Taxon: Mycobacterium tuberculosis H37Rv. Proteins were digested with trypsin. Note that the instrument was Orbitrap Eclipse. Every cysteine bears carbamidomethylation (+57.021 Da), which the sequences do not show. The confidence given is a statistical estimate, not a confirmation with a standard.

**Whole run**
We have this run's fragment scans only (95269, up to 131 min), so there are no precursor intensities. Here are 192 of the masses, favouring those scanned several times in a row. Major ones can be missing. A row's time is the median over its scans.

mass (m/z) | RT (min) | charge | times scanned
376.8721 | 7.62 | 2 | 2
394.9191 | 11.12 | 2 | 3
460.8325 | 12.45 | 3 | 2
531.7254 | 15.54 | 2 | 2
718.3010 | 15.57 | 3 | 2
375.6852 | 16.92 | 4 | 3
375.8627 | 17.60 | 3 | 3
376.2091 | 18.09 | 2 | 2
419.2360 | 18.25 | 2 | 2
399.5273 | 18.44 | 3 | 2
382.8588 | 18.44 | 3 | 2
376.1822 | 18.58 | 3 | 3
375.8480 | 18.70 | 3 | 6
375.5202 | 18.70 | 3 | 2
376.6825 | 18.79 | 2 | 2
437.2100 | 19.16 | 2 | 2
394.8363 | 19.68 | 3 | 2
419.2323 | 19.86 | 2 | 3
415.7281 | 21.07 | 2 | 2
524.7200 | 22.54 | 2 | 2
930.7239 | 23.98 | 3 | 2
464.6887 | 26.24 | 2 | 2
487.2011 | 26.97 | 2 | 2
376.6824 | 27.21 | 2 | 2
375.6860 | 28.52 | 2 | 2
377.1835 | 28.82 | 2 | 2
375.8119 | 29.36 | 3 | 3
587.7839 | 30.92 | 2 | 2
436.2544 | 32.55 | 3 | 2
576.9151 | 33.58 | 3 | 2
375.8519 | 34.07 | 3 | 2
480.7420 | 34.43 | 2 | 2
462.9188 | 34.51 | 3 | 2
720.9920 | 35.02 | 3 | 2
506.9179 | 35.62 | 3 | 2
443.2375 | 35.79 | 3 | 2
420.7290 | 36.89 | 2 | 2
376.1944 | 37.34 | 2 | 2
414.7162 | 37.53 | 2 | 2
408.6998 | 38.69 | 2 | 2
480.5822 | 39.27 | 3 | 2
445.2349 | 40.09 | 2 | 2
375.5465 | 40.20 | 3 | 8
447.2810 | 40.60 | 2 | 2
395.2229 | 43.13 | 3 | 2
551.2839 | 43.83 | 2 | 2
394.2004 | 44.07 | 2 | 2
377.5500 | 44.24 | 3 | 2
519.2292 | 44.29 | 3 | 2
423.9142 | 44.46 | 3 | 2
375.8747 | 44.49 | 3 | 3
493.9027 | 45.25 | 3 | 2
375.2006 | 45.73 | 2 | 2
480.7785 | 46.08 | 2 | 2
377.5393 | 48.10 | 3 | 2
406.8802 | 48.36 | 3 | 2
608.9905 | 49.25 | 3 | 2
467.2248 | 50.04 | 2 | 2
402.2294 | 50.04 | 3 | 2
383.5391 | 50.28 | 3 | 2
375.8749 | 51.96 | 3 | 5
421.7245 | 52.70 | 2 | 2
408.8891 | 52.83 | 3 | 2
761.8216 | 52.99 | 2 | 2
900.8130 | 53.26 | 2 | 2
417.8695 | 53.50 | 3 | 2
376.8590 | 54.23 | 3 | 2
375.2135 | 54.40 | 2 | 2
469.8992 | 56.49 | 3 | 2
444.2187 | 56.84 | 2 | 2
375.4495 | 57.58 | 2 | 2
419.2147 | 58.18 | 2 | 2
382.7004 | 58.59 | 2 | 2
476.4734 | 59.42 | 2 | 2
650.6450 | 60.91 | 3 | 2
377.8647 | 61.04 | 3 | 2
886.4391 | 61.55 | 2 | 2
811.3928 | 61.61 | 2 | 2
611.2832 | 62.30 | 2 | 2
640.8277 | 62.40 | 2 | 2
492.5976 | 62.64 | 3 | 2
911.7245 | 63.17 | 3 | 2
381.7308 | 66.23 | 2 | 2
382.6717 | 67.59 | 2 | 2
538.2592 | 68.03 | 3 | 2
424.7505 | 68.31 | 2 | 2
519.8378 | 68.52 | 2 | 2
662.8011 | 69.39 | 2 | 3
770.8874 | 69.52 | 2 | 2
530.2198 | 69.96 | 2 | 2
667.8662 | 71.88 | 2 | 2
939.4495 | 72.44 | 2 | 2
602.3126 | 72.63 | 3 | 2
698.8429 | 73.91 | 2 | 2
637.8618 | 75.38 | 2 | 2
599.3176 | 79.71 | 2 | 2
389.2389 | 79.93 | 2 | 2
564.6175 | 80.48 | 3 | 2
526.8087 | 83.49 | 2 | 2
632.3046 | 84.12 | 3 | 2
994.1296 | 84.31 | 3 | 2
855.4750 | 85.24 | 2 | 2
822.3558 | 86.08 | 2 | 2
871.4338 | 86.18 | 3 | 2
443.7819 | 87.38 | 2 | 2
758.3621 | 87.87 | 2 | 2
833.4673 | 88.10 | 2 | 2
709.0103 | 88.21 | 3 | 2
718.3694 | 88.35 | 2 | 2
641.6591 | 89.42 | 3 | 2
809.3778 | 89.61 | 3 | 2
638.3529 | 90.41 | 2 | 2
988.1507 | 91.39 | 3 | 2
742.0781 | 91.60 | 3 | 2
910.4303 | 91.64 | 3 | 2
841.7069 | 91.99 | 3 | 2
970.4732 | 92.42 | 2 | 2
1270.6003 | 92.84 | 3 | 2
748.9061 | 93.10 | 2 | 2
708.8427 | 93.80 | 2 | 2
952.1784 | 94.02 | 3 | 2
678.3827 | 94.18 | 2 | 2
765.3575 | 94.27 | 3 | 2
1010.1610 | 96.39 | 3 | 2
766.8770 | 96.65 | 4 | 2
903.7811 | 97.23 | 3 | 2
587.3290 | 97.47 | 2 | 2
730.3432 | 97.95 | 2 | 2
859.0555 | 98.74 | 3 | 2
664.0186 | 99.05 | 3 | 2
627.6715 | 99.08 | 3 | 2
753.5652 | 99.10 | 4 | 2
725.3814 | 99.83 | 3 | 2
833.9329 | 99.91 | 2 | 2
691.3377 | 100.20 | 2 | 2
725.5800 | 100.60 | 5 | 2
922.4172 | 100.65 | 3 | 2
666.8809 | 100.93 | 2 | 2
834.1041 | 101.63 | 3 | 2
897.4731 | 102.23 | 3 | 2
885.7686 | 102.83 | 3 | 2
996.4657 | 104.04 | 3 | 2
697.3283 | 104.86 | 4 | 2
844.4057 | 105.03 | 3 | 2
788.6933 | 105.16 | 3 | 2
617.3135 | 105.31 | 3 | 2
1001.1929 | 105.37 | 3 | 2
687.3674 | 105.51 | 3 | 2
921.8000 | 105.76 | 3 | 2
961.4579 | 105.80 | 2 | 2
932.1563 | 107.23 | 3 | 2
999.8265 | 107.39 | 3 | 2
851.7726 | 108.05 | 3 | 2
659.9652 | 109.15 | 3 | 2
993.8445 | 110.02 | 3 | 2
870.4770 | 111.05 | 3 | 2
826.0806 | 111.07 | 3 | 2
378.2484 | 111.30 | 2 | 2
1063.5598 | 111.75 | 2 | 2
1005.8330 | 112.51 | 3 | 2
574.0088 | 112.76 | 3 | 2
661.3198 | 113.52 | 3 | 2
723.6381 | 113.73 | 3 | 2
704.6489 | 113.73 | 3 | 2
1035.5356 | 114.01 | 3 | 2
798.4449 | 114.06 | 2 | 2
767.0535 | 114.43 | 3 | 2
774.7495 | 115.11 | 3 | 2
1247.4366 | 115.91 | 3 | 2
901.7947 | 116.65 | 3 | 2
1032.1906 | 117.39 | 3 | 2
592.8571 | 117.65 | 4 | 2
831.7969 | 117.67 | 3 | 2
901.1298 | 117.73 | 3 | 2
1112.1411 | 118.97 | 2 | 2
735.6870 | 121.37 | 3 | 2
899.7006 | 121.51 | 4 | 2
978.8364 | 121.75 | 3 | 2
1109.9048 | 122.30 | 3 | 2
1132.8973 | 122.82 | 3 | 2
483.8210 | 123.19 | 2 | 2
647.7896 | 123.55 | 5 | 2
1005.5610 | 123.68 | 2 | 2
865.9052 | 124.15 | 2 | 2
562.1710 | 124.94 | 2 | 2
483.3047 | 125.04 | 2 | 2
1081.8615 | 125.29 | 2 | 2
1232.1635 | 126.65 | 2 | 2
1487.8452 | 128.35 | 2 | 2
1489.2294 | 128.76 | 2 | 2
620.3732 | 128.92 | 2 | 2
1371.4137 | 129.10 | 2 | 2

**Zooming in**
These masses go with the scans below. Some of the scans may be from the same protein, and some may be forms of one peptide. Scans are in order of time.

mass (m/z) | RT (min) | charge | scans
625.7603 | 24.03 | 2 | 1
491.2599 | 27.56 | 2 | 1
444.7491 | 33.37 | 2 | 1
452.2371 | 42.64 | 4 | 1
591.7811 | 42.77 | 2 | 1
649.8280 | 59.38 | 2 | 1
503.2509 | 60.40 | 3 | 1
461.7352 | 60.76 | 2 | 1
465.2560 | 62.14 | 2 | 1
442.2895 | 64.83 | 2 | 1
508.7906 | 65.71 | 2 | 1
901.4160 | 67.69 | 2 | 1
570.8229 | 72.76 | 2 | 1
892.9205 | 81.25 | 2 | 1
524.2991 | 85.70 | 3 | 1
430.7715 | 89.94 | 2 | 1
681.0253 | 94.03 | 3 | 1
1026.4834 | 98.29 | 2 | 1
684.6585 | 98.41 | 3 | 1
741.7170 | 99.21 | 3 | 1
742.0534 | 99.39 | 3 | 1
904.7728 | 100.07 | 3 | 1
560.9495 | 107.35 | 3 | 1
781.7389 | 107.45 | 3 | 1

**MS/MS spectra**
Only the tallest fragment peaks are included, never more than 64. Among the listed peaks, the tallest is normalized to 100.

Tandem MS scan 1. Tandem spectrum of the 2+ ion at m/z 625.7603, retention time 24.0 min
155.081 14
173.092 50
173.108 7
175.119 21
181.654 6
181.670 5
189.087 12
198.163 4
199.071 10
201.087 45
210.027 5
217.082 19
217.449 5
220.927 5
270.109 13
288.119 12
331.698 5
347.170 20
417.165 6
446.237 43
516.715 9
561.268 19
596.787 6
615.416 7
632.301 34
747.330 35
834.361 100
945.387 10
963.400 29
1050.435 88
Fragment annotation: y8 834.361, y10 1050.435, a2 173.092, b2 201.087, y4 446.237, y7 747.330, y6 632.301, y9 963.400, y1 175.119, y3 347.170, internal ES 217.082, y5 561.268, b3-18 270.109, b3 288.119, internal ES-28 189.087, y9-18 945.387, internal ES-18 199.071, y10-18^2 516.715, b4 417.165
Peptide call: AESESDADVGDR
Est. probability: 0.99
Next best: none

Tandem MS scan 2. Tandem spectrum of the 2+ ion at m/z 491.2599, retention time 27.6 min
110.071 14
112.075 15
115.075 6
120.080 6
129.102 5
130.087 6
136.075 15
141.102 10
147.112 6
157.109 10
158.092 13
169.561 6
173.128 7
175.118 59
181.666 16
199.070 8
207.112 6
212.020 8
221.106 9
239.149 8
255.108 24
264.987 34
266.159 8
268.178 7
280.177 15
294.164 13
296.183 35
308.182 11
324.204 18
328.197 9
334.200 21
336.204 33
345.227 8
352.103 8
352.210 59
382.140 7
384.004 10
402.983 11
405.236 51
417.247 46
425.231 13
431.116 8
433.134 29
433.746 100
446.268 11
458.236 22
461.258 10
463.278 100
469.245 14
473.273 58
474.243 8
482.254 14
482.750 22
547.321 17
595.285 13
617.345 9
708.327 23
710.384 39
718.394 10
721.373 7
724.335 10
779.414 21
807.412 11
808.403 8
Fragment annotation: y7^2 433.746, y1 175.118, y6 710.384, b2-17 255.108, b6 708.327, prec-17^2 482.750, y5 547.321, imm(Y) 136.075, prec-18^2 482.254, y7-17^2 425.231, y1-17 158.092, b7 807.412, y4 446.268, y1-18 157.109, y3-17 328.197, y3 345.227
Peptide call: DRYTTAVR
Est. probability: 0.99
Next best: none

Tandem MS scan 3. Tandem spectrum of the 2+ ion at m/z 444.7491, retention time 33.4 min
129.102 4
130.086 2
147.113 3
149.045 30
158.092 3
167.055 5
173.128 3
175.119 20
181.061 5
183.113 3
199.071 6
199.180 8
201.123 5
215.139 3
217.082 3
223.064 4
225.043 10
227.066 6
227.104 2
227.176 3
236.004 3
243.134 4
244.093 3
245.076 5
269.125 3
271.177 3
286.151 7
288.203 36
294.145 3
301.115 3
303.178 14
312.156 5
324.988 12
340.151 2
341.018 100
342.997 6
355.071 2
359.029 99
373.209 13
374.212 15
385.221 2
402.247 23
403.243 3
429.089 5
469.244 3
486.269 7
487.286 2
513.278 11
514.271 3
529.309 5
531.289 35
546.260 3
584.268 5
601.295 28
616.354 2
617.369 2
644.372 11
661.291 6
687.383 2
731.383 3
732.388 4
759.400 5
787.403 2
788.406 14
Fragment annotation: y2 288.203, b5 601.295, y1 175.119, b4 486.269, b5-17 584.268, y6 732.388, y1-17 158.092, b4-17 469.244, y2-17 271.177, y3-18 385.221
Peptide call: RTLDDIR
Est. probability: 0.99
Next best: none
Likely also present: EDIEVQR (2+), giving b2 245.076, y2 303.178, y3 402.247, y4 531.289, y5 644.372, y6 759.400

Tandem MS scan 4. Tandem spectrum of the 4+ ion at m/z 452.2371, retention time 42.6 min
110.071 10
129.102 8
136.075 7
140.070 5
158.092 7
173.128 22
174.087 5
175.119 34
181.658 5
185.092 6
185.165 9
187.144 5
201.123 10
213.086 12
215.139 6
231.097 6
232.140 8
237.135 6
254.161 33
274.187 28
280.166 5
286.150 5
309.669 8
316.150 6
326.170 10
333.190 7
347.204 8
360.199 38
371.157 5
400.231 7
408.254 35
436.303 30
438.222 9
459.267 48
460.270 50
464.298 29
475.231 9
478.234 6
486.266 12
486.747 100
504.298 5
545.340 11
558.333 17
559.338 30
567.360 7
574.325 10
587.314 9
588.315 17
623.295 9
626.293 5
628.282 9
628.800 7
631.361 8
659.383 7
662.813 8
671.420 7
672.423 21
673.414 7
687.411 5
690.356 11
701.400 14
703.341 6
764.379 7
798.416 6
Fragment annotation: y9^2 486.747, y1 175.119, b2 254.161, a4 436.303, b4 464.298, y8^2 438.222, y12^2 623.295, y3 347.204, y13-18^2 662.813, y5^2 309.669, y1-17 158.092, y9-17^2 478.234, b2-17 237.135, internal PAADRD 626.293, internal PTGD 371.157
Peptide call: RPPLPTGDPAADRDATR
Est. probability: 0.99
Next best: none

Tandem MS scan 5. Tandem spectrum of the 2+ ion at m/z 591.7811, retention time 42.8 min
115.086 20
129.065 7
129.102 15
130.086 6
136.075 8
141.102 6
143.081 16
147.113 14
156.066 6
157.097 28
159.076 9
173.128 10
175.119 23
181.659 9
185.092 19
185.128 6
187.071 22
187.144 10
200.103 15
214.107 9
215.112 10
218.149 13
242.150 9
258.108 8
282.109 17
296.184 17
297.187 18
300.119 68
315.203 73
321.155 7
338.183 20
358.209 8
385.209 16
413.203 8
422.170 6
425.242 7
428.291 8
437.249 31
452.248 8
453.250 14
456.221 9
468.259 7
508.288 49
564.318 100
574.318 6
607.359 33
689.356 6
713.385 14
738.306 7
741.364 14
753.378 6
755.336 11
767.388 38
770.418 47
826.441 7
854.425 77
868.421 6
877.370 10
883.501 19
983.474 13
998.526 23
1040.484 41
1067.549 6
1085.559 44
Fragment annotation: y7 854.425, y4 508.288, y9 1040.484, y6 767.388, y5 607.359, y3 437.249, y1 175.119, a2 115.086, y2 338.183, b2 143.081, b3 200.103, y8 983.474, internal AGE 258.108, imm(Y) 136.075, y2-17 321.155
Peptide call: AAGESCVAVYR
Est. probability: 0.99
Next best: none

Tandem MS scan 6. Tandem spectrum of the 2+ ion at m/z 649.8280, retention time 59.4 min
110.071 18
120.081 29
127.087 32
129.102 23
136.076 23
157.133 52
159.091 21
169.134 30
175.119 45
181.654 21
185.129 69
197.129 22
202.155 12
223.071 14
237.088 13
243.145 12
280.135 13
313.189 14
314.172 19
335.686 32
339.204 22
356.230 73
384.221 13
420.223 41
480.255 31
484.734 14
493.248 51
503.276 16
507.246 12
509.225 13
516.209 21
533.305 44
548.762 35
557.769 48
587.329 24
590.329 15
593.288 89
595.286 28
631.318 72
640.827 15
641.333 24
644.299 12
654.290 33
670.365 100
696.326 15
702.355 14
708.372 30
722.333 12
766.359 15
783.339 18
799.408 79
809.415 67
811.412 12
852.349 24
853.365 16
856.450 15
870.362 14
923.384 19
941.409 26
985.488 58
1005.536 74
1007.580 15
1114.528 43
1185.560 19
Fragment annotation: y6 670.365, y10^2 593.288, y7 799.408, b2 185.129, y8 985.488, a2 157.133, y8^2 493.248, y9^2 557.769, y1 175.119, y5 533.305, y9 1114.528, y4 420.223, y9-18^2 548.762, y6^2 335.686, imm(W) 159.091, internal AEWE 516.209, y10 1185.560, b3 314.172, imm(H) 110.071, prec-18^2 640.827, b6 766.359, y8-17^2 484.734
Peptide call: IAEWEHLSASR
Est. probability: 0.99
Next best: none
Likely also present: AHATSGEESAPVTIDAAYR (3+), giving y4 480.255, y5 595.286, b7 654.290, y6 708.372, y7 809.415, b9 870.362, y9 1005.536

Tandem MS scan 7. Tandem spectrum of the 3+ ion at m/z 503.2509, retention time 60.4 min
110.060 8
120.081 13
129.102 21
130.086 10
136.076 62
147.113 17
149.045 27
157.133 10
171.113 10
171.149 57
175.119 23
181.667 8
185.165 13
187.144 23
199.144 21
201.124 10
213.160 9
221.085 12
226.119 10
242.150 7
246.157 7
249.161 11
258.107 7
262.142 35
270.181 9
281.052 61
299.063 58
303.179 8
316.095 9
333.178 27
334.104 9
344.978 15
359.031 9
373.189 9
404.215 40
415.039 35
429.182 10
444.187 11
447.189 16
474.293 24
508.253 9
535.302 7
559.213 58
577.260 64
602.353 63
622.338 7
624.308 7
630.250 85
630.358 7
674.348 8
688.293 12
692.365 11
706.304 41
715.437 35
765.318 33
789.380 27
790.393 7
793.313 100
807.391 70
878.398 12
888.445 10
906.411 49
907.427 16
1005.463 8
Fragment annotation: b7 793.313, b6 630.250, y6 602.353, imm(Y) 136.076, b5 559.213, y4 404.215, y7 715.437, y2 262.142, a7 765.318, y3 333.178, y1-18 129.102, y1 147.113, b4 444.187, y1-17 130.086, internal VVA 270.181, b9 1005.463, internal AAD 258.107, internal VAA 242.150
Peptide call: RDGDDAYLVVAADK
Est. probability: 0.99
Next best: none

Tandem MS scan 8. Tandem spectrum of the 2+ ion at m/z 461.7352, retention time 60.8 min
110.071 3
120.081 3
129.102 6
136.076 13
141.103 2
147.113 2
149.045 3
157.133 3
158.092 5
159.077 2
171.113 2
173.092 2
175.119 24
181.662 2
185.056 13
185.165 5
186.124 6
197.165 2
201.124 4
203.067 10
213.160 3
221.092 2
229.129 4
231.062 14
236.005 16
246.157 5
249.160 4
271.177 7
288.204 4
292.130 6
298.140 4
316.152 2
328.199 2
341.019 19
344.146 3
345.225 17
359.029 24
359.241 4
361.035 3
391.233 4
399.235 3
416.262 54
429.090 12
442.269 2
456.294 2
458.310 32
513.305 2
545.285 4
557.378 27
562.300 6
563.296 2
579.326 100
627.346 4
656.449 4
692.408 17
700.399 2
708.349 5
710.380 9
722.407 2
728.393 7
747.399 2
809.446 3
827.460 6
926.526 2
Fragment annotation: y5 579.326, y4 416.262, y1 175.119, y6 692.408, b2 231.062, imm(Y) 136.076, a2 203.067, y2-17 271.177, y5-17 562.300, internal YGA 292.130, y1-17 158.092, y2 288.204, y3 359.241, b3 344.146, y4-17 399.235, internal YG 221.092, a3 316.152
Peptide call: DDIYGALR
Est. probability: 0.99
Next best: none
Likely also present: KIAEAGGTVVLVAR (3+), giving y2 246.157, y3 345.225, b4 442.269, y4 458.310, b5 513.305, y5 557.378, b7 627.346, y6 656.449, b8 728.393, b9 827.460, b10 926.526

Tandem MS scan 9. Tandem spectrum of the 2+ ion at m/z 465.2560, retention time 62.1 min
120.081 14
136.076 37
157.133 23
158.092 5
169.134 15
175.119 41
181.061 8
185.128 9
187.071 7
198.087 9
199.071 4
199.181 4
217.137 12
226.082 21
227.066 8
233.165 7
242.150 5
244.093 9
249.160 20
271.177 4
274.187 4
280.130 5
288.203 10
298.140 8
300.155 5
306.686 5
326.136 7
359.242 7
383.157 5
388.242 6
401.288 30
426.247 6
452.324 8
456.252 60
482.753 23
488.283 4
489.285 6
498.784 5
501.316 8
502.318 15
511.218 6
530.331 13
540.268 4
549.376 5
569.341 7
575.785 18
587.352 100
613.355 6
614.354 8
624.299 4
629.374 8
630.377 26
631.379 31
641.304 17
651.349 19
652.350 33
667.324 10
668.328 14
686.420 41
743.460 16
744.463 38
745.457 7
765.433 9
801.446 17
Fragment annotation: y5 587.352, prec-18^2 456.252, y6 686.420, y1 175.119, y3 401.288, b2-18 226.082, y7 801.446, y4 530.331, y2 288.203, b2 244.093, b2-17 227.066, y5-18 569.341, b3-17 326.136, internal GE 187.071, b5-18 511.218, y1-17 158.092, b4-17 383.157, internal GEL 300.155, y2-17 271.177, b6-18 624.299
Peptide call: QDVGELLR
Est. probability: 0.99
Next best: none

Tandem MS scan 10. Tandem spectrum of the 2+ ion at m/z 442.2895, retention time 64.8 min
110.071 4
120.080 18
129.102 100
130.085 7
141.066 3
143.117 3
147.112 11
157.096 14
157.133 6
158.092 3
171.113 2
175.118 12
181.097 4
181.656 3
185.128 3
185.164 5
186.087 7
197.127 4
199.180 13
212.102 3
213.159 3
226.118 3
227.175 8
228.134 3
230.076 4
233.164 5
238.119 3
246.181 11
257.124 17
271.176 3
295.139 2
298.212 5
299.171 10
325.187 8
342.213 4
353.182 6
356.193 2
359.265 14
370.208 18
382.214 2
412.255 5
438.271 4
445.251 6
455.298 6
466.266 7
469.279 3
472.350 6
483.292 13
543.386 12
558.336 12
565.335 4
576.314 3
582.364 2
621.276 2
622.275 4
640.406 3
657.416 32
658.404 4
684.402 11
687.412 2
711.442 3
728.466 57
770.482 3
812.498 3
Fragment annotation: a2 199.180, y1 175.118, y5 558.336, b2 227.175, y4 445.251, y7 770.482, y1-17 158.092
Peptide call: LLVLAQAR
Est. probability: 0.98
Next best: none
Likely also present: GVANALLVK (2+), giving y1 147.112, b2 157.096, b3 228.134, y2 246.181, y3 359.265, y4 472.350, y5 543.386, y7 728.466

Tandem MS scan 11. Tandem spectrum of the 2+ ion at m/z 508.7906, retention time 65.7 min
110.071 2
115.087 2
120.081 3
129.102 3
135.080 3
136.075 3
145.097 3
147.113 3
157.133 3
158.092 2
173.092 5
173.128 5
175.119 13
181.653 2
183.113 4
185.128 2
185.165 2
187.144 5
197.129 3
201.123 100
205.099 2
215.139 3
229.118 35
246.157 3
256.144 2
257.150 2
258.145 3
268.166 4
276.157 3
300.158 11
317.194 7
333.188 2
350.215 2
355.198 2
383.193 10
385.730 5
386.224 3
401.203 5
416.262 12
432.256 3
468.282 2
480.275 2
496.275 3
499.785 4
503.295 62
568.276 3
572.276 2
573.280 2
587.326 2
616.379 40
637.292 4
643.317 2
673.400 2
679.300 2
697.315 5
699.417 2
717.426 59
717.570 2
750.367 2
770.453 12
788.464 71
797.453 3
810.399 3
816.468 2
Fragment annotation: a2 201.123, y8 788.464, y5 503.295, y7 717.426, y6 616.379, b2 229.118, y1 175.119, y8-18 770.453, y4 416.262, b3 300.158, b4-18 383.193, y3 317.194, internal TL-28 187.144, y8-18^2 385.730, b4 401.203, internal AT 173.092, prec-18^2 499.785, y2 246.157, internal TL-18 197.129, internal SVA 258.145, internal LA-28 157.133, y8-17^2 386.224, internal TL 215.139, internal AT-28 145.097, b5-18 496.275, y7-18 699.417, internal LA 185.128, y7-18^2 350.215, y1-17 158.092
Peptide call: DLATLSVAAR
Est. probability: 0.99
Next best: none

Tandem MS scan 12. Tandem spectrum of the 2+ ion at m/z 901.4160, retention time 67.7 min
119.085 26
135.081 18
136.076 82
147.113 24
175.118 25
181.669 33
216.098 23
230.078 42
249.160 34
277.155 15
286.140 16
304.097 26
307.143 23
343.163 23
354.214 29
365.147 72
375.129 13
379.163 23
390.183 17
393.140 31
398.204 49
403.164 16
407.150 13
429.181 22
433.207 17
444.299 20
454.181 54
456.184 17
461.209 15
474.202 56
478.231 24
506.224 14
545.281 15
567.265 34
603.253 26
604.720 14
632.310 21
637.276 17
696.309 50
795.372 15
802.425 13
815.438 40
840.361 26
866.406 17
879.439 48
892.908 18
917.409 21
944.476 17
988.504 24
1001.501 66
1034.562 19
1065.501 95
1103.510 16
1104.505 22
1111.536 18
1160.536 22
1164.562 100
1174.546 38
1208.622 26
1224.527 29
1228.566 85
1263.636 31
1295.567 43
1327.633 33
Fragment annotation: y12-64 1164.562, y11 1065.501, y12 1228.566, imm(Y) 136.076, y11-64 1001.501, b5 474.202, y9 879.439, y9-64 815.438, y13 1327.633, y13-64 1263.636, internal DGM 304.097, y1 175.118, b4 343.163, y4 444.299, y10-64 944.476, internal DGMV 403.164, b3 286.140
Peptide call: VADGMVYGEGSSGM(ox)GVLR selected as M+1
Est. probability: 0.90
Next best: none

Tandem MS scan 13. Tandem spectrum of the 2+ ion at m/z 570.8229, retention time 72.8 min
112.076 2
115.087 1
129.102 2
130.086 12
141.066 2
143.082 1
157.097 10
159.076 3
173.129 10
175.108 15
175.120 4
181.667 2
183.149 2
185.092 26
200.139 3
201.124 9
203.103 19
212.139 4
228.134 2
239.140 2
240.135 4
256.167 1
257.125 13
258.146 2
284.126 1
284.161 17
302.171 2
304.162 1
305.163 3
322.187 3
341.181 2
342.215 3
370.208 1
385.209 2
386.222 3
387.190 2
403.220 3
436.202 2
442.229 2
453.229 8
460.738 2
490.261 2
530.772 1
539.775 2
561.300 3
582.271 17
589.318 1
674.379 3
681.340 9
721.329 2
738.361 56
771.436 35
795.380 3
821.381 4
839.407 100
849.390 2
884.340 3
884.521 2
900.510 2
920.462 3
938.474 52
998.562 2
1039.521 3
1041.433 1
Fragment annotation: y7 771.436, b3 257.125, y1 175.120, y5 561.300, y7^2 386.222, a4 342.215, y6 674.379, y4 490.261, y8 884.521, y9 998.562, a2 115.087, b2 143.082, b4 370.208
Peptide call: AANLPIALSDR
Est. probability: 0.90
Next best: none

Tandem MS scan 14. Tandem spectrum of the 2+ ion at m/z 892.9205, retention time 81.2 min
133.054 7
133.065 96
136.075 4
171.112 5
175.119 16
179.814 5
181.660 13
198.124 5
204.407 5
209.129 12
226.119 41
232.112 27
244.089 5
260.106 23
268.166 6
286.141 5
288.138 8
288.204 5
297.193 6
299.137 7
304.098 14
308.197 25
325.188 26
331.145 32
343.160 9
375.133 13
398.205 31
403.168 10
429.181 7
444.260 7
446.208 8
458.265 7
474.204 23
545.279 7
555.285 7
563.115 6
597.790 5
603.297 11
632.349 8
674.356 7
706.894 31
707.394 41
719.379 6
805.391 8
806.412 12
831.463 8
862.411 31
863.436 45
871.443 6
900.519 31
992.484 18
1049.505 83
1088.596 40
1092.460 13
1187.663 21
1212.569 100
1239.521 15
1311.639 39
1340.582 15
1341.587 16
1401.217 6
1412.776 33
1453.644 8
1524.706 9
Fragment annotation: y12 1212.569, y11 1049.505, y9 863.436, y13 1311.639, b5 474.204, y10 992.484, y1 175.119, internal DGM 304.098, internal ADGM 375.133, y8 806.412, internal DGMV 403.168, b4 343.160, a5 446.208, y6 632.349, internal GMV 288.138, y7 719.379, y12-18^2 597.790, b3 286.141, y2 288.204, b2 171.112, imm(Y) 136.075
Peptide call: VADGMVYGEGSSGMGVLR
Est. probability: 0.99
Next best: none
Likely also present: CVALTFDDGPGPYTDR (2+), giving b2 260.106, b3 331.145, b5 545.279, y8 862.411, y10 1092.460, y11 1239.521, y12 1340.582, y14 1524.706

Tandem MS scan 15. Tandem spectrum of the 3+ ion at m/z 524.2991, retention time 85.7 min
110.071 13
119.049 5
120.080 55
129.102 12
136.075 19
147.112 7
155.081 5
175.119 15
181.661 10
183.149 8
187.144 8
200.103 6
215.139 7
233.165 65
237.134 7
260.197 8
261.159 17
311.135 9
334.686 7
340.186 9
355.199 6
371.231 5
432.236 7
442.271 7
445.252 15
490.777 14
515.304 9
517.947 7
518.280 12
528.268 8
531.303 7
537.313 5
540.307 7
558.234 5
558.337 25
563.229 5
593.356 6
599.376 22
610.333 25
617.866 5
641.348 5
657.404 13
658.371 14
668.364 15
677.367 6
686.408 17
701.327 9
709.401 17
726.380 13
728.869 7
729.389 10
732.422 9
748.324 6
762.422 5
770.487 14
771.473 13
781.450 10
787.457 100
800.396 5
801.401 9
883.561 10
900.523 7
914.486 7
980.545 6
Against scan 10, the neutral mass is about 687.31 Da heavier. Recurring here: scan 10's y1, y4, y5 and y7. Shifted by that mass: scan 10's b2 to 914.486 (b8 here).
Fragment annotation: y5 558.337, y1 175.119, y4 445.252, y7 770.487, y6 657.404, y8 883.561, b7 801.401, a2 187.144, b2 215.139, b8 914.486
Peptide call: LTDDDKLLVLAQAR
Est. probability: 0.99
Next best: none

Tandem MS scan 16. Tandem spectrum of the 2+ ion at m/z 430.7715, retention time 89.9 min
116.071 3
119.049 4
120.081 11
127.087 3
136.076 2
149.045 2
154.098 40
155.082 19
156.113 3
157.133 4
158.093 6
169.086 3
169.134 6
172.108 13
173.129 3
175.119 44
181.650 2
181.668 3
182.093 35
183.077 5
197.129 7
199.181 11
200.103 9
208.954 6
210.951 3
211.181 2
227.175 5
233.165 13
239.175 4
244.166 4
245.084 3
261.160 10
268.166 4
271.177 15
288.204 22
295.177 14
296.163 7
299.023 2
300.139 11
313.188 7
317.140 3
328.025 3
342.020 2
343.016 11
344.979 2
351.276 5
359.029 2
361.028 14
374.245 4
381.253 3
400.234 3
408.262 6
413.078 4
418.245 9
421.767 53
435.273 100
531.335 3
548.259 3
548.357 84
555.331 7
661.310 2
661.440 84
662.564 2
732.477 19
Fragment annotation: y3 435.273, y4 548.357, y5 661.440, prec-18^2 421.767, y1 175.119, b2-18 182.093, y2 288.204, y6 732.477, y2-17 271.177, b3-18 295.177, a2 172.108, internal LF-28 233.165, internal LL-28 199.181, imm(F) 120.081, internal LF 261.160, y3-17 418.245, b2 200.103, b3-17 296.163, b3 313.188, b5-18 555.331, b4-18 408.262, y1-17 158.093, b2-17 183.077, internal LL 227.175, internal LLF 374.245, y4-17 531.335
Peptide call: QALLFLR
Est. probability: 0.99
Next best: none

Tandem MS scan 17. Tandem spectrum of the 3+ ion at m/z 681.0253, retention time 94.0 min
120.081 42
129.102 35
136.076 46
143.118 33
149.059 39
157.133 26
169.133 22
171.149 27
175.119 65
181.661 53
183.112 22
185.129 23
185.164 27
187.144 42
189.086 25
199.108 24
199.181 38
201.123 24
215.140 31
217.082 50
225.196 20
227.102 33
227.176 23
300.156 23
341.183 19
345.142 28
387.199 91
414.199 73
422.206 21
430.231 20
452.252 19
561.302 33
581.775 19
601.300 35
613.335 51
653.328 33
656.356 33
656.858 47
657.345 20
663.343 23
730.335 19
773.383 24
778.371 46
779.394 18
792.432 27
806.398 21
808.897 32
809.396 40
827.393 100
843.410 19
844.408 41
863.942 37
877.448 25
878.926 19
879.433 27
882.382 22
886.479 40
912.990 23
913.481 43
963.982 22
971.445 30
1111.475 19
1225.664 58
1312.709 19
Fragment annotation: y11 1225.664, y11^2 613.335, b2 217.082, y12^2 656.858, y8 886.479, y1-18 129.102, b4 345.142, y15^2 792.432, a2 189.086, y18^2 912.990, y12 1312.709
Peptide call: SEAGIGLTSPELATLM(ox)AHVK
Est. probability: 0.90
Next best: none

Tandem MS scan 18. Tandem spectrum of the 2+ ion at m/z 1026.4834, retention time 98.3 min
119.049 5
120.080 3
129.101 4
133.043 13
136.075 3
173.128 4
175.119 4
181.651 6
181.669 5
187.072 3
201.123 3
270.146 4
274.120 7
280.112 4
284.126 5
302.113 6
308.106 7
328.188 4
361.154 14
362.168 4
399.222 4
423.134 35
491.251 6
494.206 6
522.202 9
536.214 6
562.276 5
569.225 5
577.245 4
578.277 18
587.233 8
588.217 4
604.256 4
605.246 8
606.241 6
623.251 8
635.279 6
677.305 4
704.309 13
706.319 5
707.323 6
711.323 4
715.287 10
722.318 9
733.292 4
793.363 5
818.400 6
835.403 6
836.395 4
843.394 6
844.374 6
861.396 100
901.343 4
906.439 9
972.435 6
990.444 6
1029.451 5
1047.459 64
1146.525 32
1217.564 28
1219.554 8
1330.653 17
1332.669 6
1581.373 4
Fragment annotation: y8 861.396, y10 1047.459, internal CFD 423.134, y11 1146.525, y12 1217.564, y5 578.277, y13 1330.653, b3 361.154, b6-18 704.309, imm(C(cam)) 133.043, b6 722.318, internal CFDV 522.202, b8 906.439, b5-18 605.246, internal PGESSE 587.233, b5 623.251, internal CF 308.106, internal LC 274.120, y8-17 844.374, y6 707.323, y9-18 972.435, b7 835.403, y9 990.444, y8-18 843.394, y4 491.251, internal LCFD 536.214, y10-18 1029.451, internal GEP 284.126, a2 173.128, internal DVL 328.188, y1-18 129.101, internal CF-28 280.112, internal DVLA 399.222, internal GE 187.072, imm(F) 120.080, b2 201.123
Peptide call: SLCFDVLAVGEPGESSEQK
Est. probability: 0.99
Next best: none

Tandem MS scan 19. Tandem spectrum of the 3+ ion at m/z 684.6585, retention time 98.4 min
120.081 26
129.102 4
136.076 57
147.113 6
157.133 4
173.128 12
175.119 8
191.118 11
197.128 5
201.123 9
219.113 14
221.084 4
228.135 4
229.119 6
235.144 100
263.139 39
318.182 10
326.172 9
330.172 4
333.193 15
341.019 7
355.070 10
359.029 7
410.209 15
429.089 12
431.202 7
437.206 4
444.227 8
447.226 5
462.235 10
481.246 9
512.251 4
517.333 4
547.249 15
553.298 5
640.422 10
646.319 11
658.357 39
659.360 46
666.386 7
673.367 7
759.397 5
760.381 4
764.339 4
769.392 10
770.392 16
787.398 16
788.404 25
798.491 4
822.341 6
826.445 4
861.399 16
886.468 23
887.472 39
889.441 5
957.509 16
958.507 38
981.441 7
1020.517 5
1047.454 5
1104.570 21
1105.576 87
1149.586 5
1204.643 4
The same neutral mass as scan 18, in a different charge state and at about the same time. Shared peaks include that scan's b2, y8 and y10.
Fragment annotation: imm(F) 120.081, y8 861.399, a2 173.128, b2 201.123, y8^2 431.202, y1 147.113, y10 1047.454, y7 764.339, y1-18 129.102
Peptide call: SLCFDVLAVGEPGESSEQK
Est. probability: 0.90
Next best: none

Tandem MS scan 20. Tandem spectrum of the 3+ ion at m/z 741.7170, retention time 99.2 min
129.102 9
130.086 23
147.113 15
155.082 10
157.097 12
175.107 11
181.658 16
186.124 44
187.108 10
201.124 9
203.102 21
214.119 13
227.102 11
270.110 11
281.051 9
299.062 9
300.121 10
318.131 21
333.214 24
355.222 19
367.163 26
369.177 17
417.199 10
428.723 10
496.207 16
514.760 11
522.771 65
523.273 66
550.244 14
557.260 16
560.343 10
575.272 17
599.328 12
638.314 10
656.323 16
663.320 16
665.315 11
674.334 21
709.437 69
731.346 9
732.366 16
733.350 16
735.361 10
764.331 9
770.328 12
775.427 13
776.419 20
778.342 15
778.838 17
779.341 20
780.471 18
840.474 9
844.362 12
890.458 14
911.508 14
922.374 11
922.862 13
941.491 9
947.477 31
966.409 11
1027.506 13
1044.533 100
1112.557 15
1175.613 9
Fragment annotation: y6 709.437, y6^2 355.222, y7 780.471, b13 1112.557, y8 911.508
Peptide call: AVLGIDGSVDGGAAEMAPPNLIR
Est. probability: 0.60
Next best: none

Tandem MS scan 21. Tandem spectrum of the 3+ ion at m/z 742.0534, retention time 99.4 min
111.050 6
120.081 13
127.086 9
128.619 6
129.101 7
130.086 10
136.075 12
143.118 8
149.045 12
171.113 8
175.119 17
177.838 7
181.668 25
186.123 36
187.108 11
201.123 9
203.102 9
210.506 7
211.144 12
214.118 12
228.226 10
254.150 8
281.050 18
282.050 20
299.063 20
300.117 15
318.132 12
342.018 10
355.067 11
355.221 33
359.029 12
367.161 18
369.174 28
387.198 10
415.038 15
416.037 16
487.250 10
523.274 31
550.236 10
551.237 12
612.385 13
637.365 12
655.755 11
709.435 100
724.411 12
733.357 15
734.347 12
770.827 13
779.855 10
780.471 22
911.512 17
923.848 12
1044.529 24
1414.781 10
Fragment annotation: y6 709.435, y6^2 355.221, y7 780.471, y1 175.119, y8 911.512, y5 612.385, a2 143.118, b2 171.113
Peptide call: AVLGIDGSVDGGAAEMAPPNLIR selected as M+1
Est. probability: 0.90
Next best: none

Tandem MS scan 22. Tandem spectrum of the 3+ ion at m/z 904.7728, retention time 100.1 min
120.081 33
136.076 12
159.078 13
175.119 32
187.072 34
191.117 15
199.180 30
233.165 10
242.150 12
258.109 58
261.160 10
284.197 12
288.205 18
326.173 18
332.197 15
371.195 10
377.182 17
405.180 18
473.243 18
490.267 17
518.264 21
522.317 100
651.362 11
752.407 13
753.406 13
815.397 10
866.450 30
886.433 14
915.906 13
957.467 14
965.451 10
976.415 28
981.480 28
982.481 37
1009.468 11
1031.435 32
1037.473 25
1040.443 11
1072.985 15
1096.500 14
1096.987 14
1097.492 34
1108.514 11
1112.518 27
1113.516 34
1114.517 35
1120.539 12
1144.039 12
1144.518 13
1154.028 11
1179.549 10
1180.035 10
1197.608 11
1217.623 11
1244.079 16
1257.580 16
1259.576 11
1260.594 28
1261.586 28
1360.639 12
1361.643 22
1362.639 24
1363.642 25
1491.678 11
Fragment annotation: imm(F) 120.081, a2 199.180, y20^2 1037.473, y11 1257.580, y21^2 1072.985, y8 886.433, y9 957.467, y17^2 915.906, y23^2 1144.039, y10 1120.539, b3 284.197, imm(Y) 136.076, y22^2 1108.514, y18^2 965.451, y7 815.397, y24^2 1179.549
Peptide call: LIGAAAAAGSVGQADAMHYAAAFSEAYK
Est. probability: 0.90
Next best: none
Likely also present: GEAFLLQGGDCAETFMDNTEPHIR (3+), giving y1 175.119, b2 187.072, b3 258.109, y2 288.205, b4 405.180, b5 518.264, y4 522.317, y5 651.362, y6 752.407, y7 866.450, y8 981.480, y9 1112.518, y11 1360.639

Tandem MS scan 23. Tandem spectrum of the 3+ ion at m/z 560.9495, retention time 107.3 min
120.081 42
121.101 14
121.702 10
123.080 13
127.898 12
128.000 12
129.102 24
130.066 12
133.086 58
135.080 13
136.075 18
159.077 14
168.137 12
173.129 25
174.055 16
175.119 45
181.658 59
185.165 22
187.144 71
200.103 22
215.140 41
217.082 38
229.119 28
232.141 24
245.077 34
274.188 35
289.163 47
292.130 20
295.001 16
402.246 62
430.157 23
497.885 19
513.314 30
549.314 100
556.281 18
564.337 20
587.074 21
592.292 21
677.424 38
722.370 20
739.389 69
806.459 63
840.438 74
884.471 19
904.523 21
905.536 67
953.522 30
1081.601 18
Fragment annotation: y5 549.314, y7 840.438, y6 739.389, y4 402.246, y3 289.163, y1 175.119, imm(F) 120.081, a2 217.082, b2 245.077, y8 953.522, y2 232.141, b4 430.157, y6-17 722.370
Peptide call: DEQGVAQLTW(kyn)FLGGR
Est. probability: 0.90
Next best: none

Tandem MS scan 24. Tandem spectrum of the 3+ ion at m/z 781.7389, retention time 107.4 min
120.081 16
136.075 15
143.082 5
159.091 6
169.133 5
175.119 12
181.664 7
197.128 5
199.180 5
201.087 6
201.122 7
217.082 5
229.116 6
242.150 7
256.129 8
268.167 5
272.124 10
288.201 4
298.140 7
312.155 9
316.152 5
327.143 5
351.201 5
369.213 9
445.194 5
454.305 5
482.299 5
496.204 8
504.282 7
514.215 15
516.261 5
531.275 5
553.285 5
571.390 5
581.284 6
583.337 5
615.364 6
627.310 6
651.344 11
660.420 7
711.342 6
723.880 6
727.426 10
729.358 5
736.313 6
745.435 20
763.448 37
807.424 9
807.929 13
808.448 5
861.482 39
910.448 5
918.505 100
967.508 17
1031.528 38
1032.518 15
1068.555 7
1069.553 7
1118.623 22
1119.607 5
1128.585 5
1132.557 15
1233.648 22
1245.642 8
Fragment annotation: y9-64 967.508, y10 1132.557, imm(Y) 136.075, y15^2 iso1 807.929, y1 175.119, b3 272.124, y15^2 807.424, y11 1245.642, y10-64 iso1 1069.553, y10-64 1068.555, imm(W) 159.091, b7-18 711.342, y9^2 516.261, b2 143.082, b7 729.358
Peptide call: AAEASWLPASLLTPAM(ox)LGAHYR selected as M+1
Est. probability: 0.90
Next best: none

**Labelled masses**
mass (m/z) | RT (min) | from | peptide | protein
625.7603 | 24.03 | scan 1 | AESESDADVGDR | gdh
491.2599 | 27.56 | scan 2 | DRYTTAVR | gdh
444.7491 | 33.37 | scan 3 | RTLDDIR | gdh
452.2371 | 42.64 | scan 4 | RPPLPTGDPAADRDATR | gdh
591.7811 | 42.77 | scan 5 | AAGESCVAVYR | gdh
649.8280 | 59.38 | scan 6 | IAEWEHLSASR | gdh
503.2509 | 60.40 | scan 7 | RDGDDAYLVVAADK | gdh
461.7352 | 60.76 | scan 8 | DDIYGALR | gdh
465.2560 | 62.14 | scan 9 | QDVGELLR | gdh
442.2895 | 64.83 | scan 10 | LLVLAQAR | gdh
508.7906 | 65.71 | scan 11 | DLATLSVAAR | gdh
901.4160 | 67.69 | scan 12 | VADGMVYGEGSSGM(ox)GVLR selected as M+1 | gdh
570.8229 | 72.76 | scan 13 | AANLPIALSDR | gdh
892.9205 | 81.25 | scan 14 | VADGMVYGEGSSGMGVLR | gdh
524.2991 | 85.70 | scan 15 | LTDDDKLLVLAQAR | gdh
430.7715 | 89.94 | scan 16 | QALLFLR | gdh
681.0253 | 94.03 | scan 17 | SEAGIGLTSPELATLM(ox)AHVK | gdh
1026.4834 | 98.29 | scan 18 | SLCFDVLAVGEPGESSEQK | gdh
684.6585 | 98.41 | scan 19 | SLCFDVLAVGEPGESSEQK | gdh
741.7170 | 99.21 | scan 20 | AVLGIDGSVDGGAAEMAPPNLIR (uncertain) | gdh, if the peptide is right
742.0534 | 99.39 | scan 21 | AVLGIDGSVDGGAAEMAPPNLIR selected as M+1 | gdh
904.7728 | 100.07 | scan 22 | LIGAAAAAGSVGQADAMHYAAAFSEAYK | gdh
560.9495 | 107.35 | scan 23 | DEQGVAQLTW(kyn)FLGGR | gdh
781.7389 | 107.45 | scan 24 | AAEASWLPASLLTPAM(ox)LGAHYR selected as M+1 | gdh

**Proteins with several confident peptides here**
- Scans 1, 2, 3, 4, 5, 6, 7, 8, 9, 10, 11, 12, 13, 14, 15, 16, 17, 18, 19, 21, 22, 23 and 24: 21 peptides of NAD-specific glutamate dehydrogenase (gdh, O53203). These scans cover residues 48-69, 75-85, 220-227, 244-261, 270-283, 388-394, 411-418, 494-521, 552-566, 852-868, 905-918, 1072-1094, 1115-1126, 1274-1293, 1394-1404, 1545-1582, 1588-1594 and 1600-1609 of its 1624 residues. Scan 20 may belong here too.